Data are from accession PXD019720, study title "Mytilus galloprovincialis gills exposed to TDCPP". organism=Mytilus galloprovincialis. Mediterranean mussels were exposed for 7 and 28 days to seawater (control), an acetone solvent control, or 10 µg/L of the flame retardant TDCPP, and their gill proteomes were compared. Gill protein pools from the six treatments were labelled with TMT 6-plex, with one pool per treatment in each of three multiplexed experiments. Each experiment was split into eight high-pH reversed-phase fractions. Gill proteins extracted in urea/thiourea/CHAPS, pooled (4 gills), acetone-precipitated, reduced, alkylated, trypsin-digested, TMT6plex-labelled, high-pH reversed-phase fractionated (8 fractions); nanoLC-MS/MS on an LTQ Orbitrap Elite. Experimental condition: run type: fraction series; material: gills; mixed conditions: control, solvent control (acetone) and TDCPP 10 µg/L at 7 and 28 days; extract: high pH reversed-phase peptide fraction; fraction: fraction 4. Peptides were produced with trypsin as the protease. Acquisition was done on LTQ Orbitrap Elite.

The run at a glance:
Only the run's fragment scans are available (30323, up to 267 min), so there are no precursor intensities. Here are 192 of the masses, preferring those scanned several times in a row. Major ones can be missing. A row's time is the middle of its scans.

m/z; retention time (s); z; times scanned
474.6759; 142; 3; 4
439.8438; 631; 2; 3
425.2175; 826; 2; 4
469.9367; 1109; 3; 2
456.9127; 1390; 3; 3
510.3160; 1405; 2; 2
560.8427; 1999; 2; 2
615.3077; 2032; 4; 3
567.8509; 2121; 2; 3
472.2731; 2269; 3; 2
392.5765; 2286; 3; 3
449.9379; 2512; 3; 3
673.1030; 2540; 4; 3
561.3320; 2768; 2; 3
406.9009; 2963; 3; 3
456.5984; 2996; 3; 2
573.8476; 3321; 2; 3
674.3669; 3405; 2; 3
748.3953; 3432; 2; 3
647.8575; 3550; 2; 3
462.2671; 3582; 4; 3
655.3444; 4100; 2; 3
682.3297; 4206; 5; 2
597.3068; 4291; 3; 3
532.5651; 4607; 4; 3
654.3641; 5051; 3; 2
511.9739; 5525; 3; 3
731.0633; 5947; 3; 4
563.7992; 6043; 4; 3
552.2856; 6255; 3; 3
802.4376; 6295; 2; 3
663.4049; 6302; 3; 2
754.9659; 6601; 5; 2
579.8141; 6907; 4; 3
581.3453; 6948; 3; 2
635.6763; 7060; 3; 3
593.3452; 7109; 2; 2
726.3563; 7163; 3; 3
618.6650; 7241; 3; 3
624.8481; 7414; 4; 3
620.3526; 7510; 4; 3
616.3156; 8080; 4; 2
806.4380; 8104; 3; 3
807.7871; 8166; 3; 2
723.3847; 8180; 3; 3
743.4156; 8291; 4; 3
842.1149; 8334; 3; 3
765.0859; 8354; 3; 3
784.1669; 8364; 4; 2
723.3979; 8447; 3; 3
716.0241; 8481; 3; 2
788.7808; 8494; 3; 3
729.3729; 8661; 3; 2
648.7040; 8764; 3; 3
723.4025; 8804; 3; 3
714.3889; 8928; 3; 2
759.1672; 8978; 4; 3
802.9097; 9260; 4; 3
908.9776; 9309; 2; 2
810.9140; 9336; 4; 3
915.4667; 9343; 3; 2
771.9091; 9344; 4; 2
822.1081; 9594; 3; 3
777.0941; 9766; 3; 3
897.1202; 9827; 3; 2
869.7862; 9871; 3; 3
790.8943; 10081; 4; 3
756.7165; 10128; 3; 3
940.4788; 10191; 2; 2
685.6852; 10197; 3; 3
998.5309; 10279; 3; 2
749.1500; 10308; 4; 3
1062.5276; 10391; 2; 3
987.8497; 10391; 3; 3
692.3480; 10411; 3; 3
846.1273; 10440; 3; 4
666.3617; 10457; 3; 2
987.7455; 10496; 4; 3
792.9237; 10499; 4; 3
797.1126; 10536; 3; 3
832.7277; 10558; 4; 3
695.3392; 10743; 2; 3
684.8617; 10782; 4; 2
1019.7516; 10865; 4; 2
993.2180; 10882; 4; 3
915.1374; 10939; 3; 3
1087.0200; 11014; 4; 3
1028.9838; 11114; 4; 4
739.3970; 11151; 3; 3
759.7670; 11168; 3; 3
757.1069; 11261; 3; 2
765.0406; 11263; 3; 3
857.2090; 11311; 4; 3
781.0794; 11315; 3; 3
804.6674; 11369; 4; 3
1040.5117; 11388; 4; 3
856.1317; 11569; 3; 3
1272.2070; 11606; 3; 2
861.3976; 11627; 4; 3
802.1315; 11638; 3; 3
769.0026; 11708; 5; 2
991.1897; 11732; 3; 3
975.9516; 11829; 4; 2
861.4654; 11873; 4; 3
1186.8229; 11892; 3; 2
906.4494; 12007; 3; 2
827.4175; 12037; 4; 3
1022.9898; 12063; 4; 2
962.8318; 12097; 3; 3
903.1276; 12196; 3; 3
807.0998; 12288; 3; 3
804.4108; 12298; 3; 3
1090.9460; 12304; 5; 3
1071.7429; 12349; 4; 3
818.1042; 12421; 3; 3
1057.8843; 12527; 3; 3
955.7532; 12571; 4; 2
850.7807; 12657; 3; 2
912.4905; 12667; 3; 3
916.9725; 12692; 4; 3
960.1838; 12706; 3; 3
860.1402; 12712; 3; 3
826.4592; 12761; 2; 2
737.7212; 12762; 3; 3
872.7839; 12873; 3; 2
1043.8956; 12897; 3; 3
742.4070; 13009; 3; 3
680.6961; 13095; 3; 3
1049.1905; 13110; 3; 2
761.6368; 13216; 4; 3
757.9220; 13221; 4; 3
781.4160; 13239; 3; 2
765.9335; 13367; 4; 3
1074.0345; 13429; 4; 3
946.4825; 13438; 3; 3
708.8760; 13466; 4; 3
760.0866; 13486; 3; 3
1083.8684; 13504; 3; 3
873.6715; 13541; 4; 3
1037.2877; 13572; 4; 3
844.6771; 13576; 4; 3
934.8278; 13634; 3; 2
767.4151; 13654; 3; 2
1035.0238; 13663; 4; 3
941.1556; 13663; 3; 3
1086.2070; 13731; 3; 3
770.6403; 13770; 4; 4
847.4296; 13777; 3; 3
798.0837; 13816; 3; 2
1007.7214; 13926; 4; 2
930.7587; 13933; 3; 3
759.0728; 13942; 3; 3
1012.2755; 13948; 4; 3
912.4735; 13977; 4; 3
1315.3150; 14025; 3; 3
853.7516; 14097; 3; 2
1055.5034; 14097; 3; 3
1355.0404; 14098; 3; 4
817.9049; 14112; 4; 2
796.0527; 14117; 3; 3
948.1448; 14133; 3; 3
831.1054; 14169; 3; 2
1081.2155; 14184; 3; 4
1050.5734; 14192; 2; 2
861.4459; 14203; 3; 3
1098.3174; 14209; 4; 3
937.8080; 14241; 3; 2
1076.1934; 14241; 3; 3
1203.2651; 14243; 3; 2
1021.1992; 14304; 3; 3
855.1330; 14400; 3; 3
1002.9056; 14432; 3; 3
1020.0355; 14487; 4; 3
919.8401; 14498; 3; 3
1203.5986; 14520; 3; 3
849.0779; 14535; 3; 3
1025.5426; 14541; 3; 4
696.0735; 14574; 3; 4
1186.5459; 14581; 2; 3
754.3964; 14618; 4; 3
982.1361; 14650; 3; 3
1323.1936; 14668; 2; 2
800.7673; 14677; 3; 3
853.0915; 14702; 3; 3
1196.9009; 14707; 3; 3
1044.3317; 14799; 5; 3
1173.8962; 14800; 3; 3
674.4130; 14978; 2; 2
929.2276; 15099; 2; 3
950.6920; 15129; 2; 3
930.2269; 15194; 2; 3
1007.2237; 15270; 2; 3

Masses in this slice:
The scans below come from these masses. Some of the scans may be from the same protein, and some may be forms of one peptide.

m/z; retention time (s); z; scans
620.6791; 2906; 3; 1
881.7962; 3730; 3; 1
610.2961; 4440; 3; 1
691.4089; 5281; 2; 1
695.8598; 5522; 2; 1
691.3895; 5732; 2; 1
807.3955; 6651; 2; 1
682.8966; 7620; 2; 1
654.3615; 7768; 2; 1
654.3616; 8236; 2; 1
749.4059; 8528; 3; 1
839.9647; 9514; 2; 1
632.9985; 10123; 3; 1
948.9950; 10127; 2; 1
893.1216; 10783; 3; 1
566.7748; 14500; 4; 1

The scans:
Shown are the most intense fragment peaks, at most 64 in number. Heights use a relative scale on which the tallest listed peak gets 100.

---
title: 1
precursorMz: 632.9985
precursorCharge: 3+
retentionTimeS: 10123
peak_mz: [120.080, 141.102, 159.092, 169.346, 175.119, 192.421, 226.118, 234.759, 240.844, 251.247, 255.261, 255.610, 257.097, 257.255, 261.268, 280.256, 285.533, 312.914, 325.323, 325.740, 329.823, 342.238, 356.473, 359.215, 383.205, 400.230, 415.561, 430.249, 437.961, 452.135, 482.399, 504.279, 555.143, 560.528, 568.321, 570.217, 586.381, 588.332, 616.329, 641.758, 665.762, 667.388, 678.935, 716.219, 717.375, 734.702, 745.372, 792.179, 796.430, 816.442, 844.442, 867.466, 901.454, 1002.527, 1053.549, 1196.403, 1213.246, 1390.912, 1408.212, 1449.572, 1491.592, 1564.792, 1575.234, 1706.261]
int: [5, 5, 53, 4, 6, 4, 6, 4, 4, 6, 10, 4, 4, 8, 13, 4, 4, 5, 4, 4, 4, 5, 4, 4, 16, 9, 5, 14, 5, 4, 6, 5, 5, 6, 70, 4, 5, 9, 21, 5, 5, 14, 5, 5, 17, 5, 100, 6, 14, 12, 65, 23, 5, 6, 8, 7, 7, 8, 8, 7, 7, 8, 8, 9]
Top candidate: [+229.1629]-EAWEVWAEVPAPQR [99%]
Source protein: aldehyde dehydrogenase (NAD(+)) (MGAL_10B063889, A0A8B6H615)
What each peak is: imm W (159.092), y1 (175.119), int PQ (226.118), b1 (359.215), y3-17 (383.205), y3 (400.230), b2 (430.249), y5 (568.321), a3 (588.332), b3 (616.329), y6 (667.388), a4 (717.375), b4 (745.372), y7 (796.430), a5 (816.442), b5 (844.442), y8 (867.466), y9 (1053.549)

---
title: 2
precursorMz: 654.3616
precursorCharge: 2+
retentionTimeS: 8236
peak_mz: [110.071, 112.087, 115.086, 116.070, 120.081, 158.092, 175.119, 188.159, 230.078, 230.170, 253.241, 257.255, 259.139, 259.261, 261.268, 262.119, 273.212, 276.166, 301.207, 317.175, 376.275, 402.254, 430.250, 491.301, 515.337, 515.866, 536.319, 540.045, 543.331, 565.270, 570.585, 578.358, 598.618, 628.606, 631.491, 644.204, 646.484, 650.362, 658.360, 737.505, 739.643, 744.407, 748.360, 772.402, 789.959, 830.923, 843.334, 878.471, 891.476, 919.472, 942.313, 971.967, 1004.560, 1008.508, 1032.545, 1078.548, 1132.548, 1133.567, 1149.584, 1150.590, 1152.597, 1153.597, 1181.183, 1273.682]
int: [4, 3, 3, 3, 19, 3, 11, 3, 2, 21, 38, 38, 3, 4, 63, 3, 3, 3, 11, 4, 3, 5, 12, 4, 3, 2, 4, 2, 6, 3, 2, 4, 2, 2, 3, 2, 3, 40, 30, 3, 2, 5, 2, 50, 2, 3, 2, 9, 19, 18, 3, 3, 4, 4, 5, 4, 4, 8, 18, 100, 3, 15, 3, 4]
Top candidate: [+229.1629]-AELN[+0.9840]NFLTR [99%]
Source protein: 40S ribosomal protein S3 (MGAL_10B073729, A0A8B6DCE2)
What each peak is: imm R-17 (112.087), imm F (120.081), y1-17 (158.092), y1 (175.119), cleaved tag (230.170), y2-17 (259.139), a1 (273.212), y2 (276.166), b1 (301.207), y5-17^2 (317.175), a2 (402.254), b2 (430.250), a3 (515.337), y4 (536.319), b3 (543.331), y5 (650.362), b4 (658.360), a5 (744.407), y6-17 (748.360), b5 (772.402), y7 (878.471), a6 (891.476), b6 (919.472), a7 (1004.560), b7 (1032.545)

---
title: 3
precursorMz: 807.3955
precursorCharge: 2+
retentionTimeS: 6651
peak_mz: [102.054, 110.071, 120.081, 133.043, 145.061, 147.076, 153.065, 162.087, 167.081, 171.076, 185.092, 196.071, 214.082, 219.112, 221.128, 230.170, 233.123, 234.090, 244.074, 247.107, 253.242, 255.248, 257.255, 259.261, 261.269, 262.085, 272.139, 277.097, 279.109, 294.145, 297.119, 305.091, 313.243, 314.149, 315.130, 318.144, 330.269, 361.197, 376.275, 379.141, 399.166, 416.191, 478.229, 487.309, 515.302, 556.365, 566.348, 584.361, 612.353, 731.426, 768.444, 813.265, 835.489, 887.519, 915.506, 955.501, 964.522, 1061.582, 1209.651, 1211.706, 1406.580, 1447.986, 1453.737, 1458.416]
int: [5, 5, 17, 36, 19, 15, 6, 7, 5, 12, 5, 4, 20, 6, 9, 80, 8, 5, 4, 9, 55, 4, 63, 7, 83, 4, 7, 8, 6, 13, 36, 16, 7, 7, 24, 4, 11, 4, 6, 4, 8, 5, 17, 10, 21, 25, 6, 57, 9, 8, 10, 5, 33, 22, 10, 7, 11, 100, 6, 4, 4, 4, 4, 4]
Top candidate: SGC[+57.0215]TFPEK[+229.1629]PSFQ [99%]
Source protein: Adenosine kinase (MGAL_10B025993, A0A8B6EPD4)
What each peak is: imm E (102.054), imm F (120.081), imm C(cam) (133.043), b2 (145.061), y1 (147.076), cleaved tag (230.170), a3 (277.097), y2 (294.145), b3 (305.091), y4 (478.229), int PEK[+229.1629]-18 (566.348), int PEK[+229.1629] (584.361), int FPEK[+229.1629] (731.426), int PEK[+229.1629]PS (768.444), y5 (835.489), y6 (964.522), y7 (1061.582)

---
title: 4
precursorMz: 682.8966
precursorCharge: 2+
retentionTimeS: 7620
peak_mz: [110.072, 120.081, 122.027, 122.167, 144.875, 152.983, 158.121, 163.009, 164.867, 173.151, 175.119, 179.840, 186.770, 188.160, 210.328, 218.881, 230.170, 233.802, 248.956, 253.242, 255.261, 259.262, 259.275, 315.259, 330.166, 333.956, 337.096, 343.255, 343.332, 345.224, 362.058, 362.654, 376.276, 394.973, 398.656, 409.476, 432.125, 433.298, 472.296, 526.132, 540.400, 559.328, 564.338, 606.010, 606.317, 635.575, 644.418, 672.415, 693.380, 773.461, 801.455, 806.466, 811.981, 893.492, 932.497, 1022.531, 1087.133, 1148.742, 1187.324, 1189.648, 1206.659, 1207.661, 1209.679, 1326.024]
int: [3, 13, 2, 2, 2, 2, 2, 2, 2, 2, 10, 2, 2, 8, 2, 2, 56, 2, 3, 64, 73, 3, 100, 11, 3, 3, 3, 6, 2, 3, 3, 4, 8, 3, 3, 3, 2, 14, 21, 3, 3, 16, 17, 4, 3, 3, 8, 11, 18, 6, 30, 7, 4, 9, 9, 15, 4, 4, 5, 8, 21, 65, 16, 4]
Top candidate: [+229.1629]-LESLEMGK[+229.1629] [99%]
Source protein: aldehyde dehydrogenase (NAD(+)) (MGAL_10B063889, A0A8B6H615)
What each peak is: cleaved tag (230.170), a1 (315.259), int ESL (330.166), b1 (343.255), y1 (376.276), y2 (433.298), b2 (472.296), b3 (559.328), y3 (564.338), a4 (644.418), b4 (672.415), y4 (693.380), a5 (773.461), b5 (801.455), y5 (806.466), y6 (893.492), b6 (932.497), y7 (1022.531)

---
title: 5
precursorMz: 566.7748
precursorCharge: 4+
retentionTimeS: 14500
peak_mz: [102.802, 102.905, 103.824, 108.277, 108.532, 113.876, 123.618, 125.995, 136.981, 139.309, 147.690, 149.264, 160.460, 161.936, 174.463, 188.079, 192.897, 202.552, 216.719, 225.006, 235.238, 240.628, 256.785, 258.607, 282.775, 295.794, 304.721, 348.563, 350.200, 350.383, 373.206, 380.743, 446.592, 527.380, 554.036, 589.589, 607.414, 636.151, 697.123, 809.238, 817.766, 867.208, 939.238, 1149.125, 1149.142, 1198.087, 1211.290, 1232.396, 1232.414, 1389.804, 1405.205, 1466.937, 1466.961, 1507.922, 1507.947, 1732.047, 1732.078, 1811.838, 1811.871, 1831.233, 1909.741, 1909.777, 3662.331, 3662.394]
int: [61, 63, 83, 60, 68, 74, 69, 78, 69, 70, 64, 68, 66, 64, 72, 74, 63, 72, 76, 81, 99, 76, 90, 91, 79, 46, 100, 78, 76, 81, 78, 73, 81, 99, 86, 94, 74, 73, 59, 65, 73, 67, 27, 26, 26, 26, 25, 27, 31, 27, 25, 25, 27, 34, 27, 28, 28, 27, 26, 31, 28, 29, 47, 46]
Top candidate: unidentified

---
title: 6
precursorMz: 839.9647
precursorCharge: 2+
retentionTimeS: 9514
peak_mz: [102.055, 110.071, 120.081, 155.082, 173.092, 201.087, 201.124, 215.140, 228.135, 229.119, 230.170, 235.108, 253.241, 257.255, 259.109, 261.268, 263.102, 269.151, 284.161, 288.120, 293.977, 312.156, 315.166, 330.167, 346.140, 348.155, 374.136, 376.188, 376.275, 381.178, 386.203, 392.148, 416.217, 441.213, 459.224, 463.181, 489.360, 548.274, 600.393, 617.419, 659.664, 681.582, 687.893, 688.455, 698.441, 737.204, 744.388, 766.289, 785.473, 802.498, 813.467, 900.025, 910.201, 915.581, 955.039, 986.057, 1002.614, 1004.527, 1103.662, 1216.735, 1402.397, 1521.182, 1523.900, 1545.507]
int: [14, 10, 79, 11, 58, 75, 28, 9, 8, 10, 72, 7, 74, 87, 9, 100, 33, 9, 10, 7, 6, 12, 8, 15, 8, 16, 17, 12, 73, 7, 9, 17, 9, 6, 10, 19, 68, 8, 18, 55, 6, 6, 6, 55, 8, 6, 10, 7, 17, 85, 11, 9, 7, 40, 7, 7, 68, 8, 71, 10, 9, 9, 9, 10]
Top candidate: AEFDLTSLNAQLK[+229.1629] [99%]
Source protein: C1q domain-containing protein (MGAL_10B068460, A0A8B6BRR3)
What each peak is: imm E (102.055), imm F (120.081), a2 (173.092), b2 (201.087), int SL (201.124), int LT (215.140), int LN (228.135), int DL (229.119), cleaved tag (230.170), int FD-28 (235.108), int FD (263.102), int DLT-18 (312.156), int SLN (315.166), int DLT (330.167), b3 (348.155), int EFD-18 (374.136), int FDL (376.188), y1 (376.275), int SLNA (386.203), int EFD (392.148), int TSLN (416.217), b4 (463.181), y2 (489.360), y3-17 (600.393), y3 (617.419), y4 (688.455), y5-17 (785.473), y5 (802.498), y6 (915.581), y7 (1002.614), y8 (1103.662), y9 (1216.735)

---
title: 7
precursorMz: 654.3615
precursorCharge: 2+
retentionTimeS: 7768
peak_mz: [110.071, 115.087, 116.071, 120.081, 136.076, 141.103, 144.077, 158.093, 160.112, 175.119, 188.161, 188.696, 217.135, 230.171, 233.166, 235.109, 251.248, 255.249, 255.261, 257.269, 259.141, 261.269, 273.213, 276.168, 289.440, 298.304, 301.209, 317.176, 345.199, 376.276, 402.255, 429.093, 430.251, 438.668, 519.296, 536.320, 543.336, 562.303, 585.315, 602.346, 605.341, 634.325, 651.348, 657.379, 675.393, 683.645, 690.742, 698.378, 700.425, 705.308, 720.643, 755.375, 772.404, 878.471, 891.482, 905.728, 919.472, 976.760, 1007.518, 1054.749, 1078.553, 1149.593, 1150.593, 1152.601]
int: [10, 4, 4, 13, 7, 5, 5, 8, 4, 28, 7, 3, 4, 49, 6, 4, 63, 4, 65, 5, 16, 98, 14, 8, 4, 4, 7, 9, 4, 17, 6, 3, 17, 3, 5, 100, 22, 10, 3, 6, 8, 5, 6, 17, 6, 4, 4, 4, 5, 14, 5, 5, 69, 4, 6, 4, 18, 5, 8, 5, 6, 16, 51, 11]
The same precursor as scan 2, but 8 min earlier. A modification may sit on another residue here, which would move the fragments between the two sites. Recurring here: scan 2's b2, b3, b5, b6, y1, y2, y4 and y7.
Top candidate: [+229.1629]-AELNN[+0.9840]FLTR [99%]
Source protein: 40S ribosomal protein S3 (MGAL_10B073729, A0A8B6DCE2)
What each peak is: imm F (120.081), y1-17 (158.093), y1 (175.119), cleaved tag (230.171), y2-17 (259.141), a1 (273.213), y2 (276.168), b1 (301.209), y5-18^2 (317.176), a2 (402.255), b2 (430.251), y4-17 (519.296), y4 (536.320), b3 (543.336), y5-17 (634.325), y5 (651.348), b4 (657.379), b5-17 (755.375), b5 (772.404), y7 (878.471), a6 (891.482), b6 (919.472), y8 (1007.518)

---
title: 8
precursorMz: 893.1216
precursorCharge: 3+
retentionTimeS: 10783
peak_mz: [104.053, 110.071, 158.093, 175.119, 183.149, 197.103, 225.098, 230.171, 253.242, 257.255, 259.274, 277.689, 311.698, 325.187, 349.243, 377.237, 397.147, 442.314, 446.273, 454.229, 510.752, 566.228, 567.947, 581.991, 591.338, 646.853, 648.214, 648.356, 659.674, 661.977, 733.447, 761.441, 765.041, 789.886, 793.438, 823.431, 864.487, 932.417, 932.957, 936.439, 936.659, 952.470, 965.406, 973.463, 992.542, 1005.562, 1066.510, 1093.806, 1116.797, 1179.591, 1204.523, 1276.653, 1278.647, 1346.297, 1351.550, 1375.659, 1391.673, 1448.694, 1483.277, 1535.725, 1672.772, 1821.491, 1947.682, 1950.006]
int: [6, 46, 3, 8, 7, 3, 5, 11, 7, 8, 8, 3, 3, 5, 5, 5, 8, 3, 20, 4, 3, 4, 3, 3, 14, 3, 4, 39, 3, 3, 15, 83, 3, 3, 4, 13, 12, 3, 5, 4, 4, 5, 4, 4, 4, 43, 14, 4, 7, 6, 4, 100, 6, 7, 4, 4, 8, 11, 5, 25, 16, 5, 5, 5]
Top candidate: [+229.1629]-FVDGLMIHSGDPINEYVDTAVR [99%]
Source protein: 40S ribosomal protein S3 (MGAL_10B073729, A0A8B6DCE2)
What each peak is: imm M (104.053), imm H (110.071), y1-17 (158.093), y1 (175.119), int HS-28 (197.103), int HS (225.098), cleaved tag (230.171), int PIN (325.187), a1 (349.243), b1 (377.237), int HSGD (397.147), y4 (446.273), int PINE (454.229), b3 (591.338), b4 (648.356), a5 (733.447), b5 (761.441), y7 (823.431), y8 (952.470), b7 (1005.562), y9 (1066.510), y10 (1179.591), y11 (1276.653), y12 (1391.673), y13 (1448.694), y14 (1535.725), y15 (1672.772)

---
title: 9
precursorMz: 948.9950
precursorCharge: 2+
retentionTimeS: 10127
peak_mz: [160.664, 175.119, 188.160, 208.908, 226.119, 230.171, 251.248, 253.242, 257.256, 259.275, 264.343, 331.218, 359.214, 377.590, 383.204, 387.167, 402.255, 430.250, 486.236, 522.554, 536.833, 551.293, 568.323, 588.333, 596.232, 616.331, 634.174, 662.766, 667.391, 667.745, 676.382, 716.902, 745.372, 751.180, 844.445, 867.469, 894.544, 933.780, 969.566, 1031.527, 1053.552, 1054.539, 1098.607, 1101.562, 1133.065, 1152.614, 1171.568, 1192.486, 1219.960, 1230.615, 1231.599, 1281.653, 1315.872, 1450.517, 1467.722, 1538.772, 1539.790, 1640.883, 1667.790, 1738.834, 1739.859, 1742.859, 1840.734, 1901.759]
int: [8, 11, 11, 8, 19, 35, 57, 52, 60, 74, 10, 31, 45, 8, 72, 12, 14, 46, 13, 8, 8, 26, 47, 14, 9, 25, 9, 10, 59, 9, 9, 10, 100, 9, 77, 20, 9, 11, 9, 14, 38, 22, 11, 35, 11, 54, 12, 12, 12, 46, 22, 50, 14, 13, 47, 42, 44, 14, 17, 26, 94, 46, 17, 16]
Same neutral mass as scan 1, at another charge and at about the same time. Recurring here: that scan's b3, b4, b5, y1, y5, y6, y8 and y9.
Top candidate: [+229.1629]-EAWEVWAEVPAPQR [99%]
Source protein: aldehyde dehydrogenase (NAD(+)) (MGAL_10B063889, A0A8B6H615)
What each peak is: y1 (175.119), int PQ (226.119), cleaved tag (230.171), a1 (331.218), b1 (359.214), y3-17 (383.204), int AWE (387.167), a2 (402.255), b2 (430.250), int AWEV (486.236), y5-17 (551.293), y5 (568.323), a3 (588.333), b3 (616.331), y6 (667.391), b4 (745.372), b5 (844.445), y8 (867.469), y9 (1053.552), b7 (1101.562), y10 (1152.614), b8 (1230.615), y11 (1281.653), y12 (1467.722), y13 (1538.772)

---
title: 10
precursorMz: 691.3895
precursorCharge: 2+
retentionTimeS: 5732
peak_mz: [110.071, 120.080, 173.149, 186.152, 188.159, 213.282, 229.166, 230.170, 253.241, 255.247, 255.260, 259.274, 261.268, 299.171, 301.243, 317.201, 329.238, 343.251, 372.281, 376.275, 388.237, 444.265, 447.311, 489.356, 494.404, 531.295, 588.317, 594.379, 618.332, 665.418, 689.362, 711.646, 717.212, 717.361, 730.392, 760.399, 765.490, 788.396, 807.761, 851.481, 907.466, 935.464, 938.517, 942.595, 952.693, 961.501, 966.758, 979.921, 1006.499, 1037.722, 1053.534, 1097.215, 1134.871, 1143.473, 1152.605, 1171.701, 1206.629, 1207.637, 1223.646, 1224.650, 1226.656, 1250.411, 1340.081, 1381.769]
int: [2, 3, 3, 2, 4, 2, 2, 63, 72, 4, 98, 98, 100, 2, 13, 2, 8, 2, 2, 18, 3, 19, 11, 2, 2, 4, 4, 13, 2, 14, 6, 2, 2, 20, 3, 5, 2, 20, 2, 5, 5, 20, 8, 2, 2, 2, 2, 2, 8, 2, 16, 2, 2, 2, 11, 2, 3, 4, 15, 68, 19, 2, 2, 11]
Top candidate: [+229.1629]-VN[+0.9840]SGEAFAK[+229.1629] [99%]
Source protein: Peroxiredoxin-5 (MGAL_10B088510, A0A8B6GKK6)
What each peak is: imm F (120.080), cleaved tag (230.170), a1 (301.243), b1 (329.238), y1 (376.275), b2 (444.265), y2 (447.311), b3 (531.295), b4 (588.317), y3 (594.379), y4 (665.418), a5 (689.362), b5 (717.361), a6 (760.399), b6 (788.396), y6 (851.481), a7 (907.466), b7 (935.464), y7 (938.517), b8 (1006.499), y8 (1053.534), prec (1381.769)

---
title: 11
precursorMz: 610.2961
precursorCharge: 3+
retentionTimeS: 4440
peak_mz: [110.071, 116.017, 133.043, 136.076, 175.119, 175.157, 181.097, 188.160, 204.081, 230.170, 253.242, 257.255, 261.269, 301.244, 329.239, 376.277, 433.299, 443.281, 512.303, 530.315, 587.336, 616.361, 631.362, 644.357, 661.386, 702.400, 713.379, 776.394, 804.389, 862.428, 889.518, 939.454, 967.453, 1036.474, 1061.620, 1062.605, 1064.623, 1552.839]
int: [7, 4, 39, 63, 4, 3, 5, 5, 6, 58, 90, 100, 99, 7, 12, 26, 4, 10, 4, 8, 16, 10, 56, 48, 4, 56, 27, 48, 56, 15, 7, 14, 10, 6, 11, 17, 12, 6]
Top candidate: [+229.1629]-VNSGGC[+57.0215]YC[+57.0215]ADT[-18.0106]GK[+229.1629] [60%]; else [+229.1629]-VNSGGC[+57.0215]YC[+57.0215]AD[-18.0106]TGK[+229.1629] [30%]
Source protein: C1q domain-containing protein (MGAL_10B068460, A0A8B6BRR3)
What each peak is under the best match: imm C(cam) (133.043), imm Y (136.076), cleaved tag (230.170), a1 (301.244), b1 (329.239), y1 (376.277), y2 (433.299), b2 (443.281), b3-18 (512.303), b3 (530.315), b4 (587.336), a5 (616.361), y4 (631.362), b5 (644.357), y5 (702.400), a6 (776.394), b6 (804.389), y6 (862.428), a7 (939.454), b7 (967.453)

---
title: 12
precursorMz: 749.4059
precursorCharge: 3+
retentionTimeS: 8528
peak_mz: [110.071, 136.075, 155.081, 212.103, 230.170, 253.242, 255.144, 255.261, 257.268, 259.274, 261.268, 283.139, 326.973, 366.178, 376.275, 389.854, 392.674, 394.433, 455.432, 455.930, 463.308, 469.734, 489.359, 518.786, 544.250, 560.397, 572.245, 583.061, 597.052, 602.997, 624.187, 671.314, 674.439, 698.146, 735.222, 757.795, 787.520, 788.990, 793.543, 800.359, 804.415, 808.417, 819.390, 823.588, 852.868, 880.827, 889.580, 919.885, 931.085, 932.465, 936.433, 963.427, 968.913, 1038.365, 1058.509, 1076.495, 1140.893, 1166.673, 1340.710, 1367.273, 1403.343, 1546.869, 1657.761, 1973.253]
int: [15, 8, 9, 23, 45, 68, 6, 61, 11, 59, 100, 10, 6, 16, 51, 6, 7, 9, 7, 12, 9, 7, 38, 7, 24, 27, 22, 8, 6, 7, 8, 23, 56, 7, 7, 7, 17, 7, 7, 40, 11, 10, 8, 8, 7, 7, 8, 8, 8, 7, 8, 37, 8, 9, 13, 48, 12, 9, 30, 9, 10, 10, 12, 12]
Top candidate: TFADHVEYIPGGATLNAIK[+229.1629] [99%]
Source protein: Adenosine kinase (MGAL_10B025993, A0A8B6EPD4)
What each peak is: imm H (110.071), imm Y (136.075), int PGG (212.103), cleaved tag (230.170), int PGGA (283.139), int HVE (366.178), y1 (376.275), y2 (489.359), a5 (544.250), y3 (560.397), b5 (572.245), b6 (671.314), y4 (674.439), y5 (787.520), b7 (800.359), b8 (963.427), b9 (1076.495)

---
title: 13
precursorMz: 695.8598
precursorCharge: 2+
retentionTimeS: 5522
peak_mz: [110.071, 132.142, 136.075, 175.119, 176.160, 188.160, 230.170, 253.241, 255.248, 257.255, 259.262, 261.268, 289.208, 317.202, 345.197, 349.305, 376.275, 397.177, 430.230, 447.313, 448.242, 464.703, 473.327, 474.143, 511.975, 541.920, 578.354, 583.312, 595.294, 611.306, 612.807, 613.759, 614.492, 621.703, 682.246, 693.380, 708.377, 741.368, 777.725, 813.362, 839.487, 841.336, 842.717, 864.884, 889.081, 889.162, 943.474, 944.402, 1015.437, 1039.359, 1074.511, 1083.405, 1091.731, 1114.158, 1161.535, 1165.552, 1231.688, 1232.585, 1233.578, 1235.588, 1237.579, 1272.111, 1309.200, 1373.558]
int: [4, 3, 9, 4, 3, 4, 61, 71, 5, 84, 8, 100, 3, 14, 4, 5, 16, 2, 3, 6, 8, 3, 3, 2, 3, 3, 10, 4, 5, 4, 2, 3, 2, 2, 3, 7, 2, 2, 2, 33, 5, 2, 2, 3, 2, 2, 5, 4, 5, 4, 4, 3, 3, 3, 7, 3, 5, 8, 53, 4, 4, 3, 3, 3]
Top candidate: [+229.1629]-SMYSDMAK[+229.1629] [99%]
Source protein: Adenosine kinase (MGAL_10B025993, A0A8B6EPD4)
What each peak is: imm Y (136.075), cleaved tag (230.170), a1 (289.208), b1 (317.202), y1 (376.275), b2-18 (430.230), y2 (447.313), b2 (448.242), y3 (578.354), a3 (583.312), b3 (611.306), y4 (693.380), b5 (813.362), y6 (943.474), b6 (944.402), b7 (1015.437), y7 (1074.511)

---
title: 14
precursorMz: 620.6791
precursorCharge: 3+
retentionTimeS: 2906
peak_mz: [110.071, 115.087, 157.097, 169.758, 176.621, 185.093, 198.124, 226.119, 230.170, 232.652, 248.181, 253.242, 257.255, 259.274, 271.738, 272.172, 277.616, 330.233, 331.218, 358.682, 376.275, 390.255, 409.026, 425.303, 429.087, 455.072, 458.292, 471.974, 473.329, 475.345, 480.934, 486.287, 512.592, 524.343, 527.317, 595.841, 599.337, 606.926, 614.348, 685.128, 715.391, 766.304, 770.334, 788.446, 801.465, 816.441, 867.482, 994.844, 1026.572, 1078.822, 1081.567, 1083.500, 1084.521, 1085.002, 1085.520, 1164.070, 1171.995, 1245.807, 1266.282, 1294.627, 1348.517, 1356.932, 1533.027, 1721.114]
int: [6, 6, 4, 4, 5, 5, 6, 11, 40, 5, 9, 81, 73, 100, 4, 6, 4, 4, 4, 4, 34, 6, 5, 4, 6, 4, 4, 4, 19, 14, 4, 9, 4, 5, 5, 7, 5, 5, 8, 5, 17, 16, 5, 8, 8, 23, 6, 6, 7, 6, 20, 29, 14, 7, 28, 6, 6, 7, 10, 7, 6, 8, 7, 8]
Top candidate: [+229.1629]-QQQTTPQSTASPK[+229.1629] [85%]; else none of these [15%]
Source protein: Dynein light intermediate chain (MGAL_10B033588, A0A8B6F4T0)
What each peak is: cleaved tag (230.170), y3-17^2 (272.172), a1 (330.233), y1 (376.275), a2 (458.292), y2 (473.329), b2 (486.287), b3 (614.348), b4 (715.391), a5 (788.446), y6-18 (801.465), b5 (816.441), y8-18 (1026.572)

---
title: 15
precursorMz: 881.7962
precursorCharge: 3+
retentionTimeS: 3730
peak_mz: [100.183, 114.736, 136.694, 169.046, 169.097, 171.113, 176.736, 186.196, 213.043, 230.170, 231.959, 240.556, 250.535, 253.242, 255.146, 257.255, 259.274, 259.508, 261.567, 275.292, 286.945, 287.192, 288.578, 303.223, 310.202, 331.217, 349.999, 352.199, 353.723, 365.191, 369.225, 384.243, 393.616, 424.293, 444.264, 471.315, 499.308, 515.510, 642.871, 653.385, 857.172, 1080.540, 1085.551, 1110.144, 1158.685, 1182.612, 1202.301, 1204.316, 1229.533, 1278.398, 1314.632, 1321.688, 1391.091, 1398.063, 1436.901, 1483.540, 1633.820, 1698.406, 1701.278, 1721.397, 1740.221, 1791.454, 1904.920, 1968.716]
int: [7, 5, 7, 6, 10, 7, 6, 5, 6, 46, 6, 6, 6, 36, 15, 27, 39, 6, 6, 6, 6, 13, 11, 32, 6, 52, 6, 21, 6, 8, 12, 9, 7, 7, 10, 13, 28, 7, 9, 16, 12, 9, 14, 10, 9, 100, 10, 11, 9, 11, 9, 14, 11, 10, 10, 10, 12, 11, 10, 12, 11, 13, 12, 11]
Top candidate: [+229.1629]-TPAPGPGGESPQRPPAGTSTTTPPR [90%]
Source protein: Dynein light intermediate chain (MGAL_10B033588, A0A8B6F4T0)
What each peak is: cleaved tag (230.170), y2-17 (255.146), a1 (303.223), b1 (331.217), y3-17 (352.199), y3 (369.225), a3 (471.315), b3 (499.308), b5 (653.385), b10 (1080.540), y11 (1085.551), y12 (1182.612), y13-17 (1321.688), y16-17 (1633.820)

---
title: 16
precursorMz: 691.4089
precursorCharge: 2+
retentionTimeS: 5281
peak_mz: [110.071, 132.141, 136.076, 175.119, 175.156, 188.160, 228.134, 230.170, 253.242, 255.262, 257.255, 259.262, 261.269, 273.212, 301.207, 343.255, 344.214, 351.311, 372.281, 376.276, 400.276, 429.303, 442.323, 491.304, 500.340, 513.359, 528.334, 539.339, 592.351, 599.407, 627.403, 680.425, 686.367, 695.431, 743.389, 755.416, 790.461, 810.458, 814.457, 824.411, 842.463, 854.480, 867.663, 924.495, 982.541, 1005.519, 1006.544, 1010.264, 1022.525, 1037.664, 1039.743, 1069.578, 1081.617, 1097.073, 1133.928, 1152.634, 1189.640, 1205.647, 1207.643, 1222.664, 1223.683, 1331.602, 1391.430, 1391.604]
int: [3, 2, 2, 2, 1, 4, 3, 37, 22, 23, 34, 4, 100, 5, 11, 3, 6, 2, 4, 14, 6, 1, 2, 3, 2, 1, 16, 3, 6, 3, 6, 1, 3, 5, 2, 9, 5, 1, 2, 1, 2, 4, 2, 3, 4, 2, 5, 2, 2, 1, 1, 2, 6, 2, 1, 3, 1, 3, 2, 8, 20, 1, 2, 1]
Top candidate: [+229.1629]-AVQVYTDK[+229.1629] [99%]
Source protein: MACPF domain-containing protein (MGAL_10B041098, A0A8B6H884)
What each peak is: imm Y (136.076), cleaved tag (230.170), a1 (273.212), b1 (301.207), a2 (372.281), y1 (376.276), b2 (400.276), y2 (491.304), a3 (500.340), b3 (528.334), y3 (592.351), a4 (599.407), b4 (627.403), y4 (755.416), b5 (790.461), y5 (854.480), y6 (982.541), b7 (1006.544), y7 (1081.617)
Another precursor seems to contribute: [+229.1629]-NLNDGVYK[+229.1629], 2+, precursor 690.90. Ions: y2 (539.339), b4 (686.367), y4 (695.431), b5 (743.389), y5 (810.458), b6 (842.463), y6 (924.495), b7 (1005.519)

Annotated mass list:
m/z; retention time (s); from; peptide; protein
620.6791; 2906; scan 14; [+229.1629]-QQQTTPQSTASPK[+229.1629]; Dynein light intermediate chain (A0A8B6F4T0)
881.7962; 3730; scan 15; [+229.1629]-TPAPGPGGESPQRPPAGTSTTTPPR; Dynein light intermediate chain (A0A8B6F4T0)
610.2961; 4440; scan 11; [+229.1629]-VNSGGC[+57.0215]YC[+57.0215]ADT[-18.0106]GK[+229.1629] (site uncertain); C1q domain-containing protein (A0A8B6BRR3)
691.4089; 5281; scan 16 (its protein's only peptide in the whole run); [+229.1629]-AVQVYTDK[+229.1629]; MACPF domain-containing protein (A0A8B6H884) (rests on one peptide)
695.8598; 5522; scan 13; [+229.1629]-SMYSDMAK[+229.1629]; Adenosine kinase (A0A8B6EPD4)
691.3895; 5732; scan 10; [+229.1629]-VN[+0.9840]SGEAFAK[+229.1629]; Peroxiredoxin-5 (A0A8B6GKK6)
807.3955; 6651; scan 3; SGC[+57.0215]TFPEK[+229.1629]PSFQ; Adenosine kinase (A0A8B6EPD4)
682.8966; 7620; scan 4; [+229.1629]-LESLEMGK[+229.1629]; aldehyde dehydrogenase (NAD(+)) (A0A8B6H615)
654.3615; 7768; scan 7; [+229.1629]-AELNN[+0.9840]FLTR; 40S ribosomal protein S3 (A0A8B6DCE2)
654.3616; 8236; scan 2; [+229.1629]-AELN[+0.9840]NFLTR; 40S ribosomal protein S3 (A0A8B6DCE2)
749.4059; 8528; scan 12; TFADHVEYIPGGATLNAIK[+229.1629]; Adenosine kinase (A0A8B6EPD4)
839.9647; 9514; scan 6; AEFDLTSLNAQLK[+229.1629]; C1q domain-containing protein (A0A8B6BRR3)
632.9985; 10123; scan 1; [+229.1629]-EAWEVWAEVPAPQR; aldehyde dehydrogenase (NAD(+)) (A0A8B6H615)
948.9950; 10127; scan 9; [+229.1629]-EAWEVWAEVPAPQR; aldehyde dehydrogenase (NAD(+)) (A0A8B6H615)
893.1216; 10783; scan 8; [+229.1629]-FVDGLMIHSGDPINEYVDTAVR; 40S ribosomal protein S3 (A0A8B6DCE2)
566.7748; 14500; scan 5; not assigned; -

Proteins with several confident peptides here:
- Scans 1, 4 and 9: 2 peptides of aldehyde dehydrogenase (NAD(+)) (MGAL_10B063889, A0A8B6H615). These scans cover residues 125-138 and 159-166 of its 392 residues.
- Scans 2, 7 and 8: 2 peptides of 40S ribosomal protein S3 (MGAL_10B073729, A0A8B6DCE2). These scans cover residues 19-27 and 154-175 of its 243 residues.
- Scans 3, 12 and 13: 3 peptides of Adenosine kinase (MGAL_10B025993, A0A8B6EPD4). These scans cover residues 70-96 and 357-368 of its 368 residues.
- Scans 6 and 11: 2 peptides of C1q domain-containing protein (MGAL_10B068460, A0A8B6BRR3). These scans cover residues 48-60 and 129-141 of its 231 residues.
- Scans 14 and 15: 2 peptides of Dynein light intermediate chain (MGAL_10B033588, A0A8B6F4T0). These scans cover residues 355-392 of its 481 residues.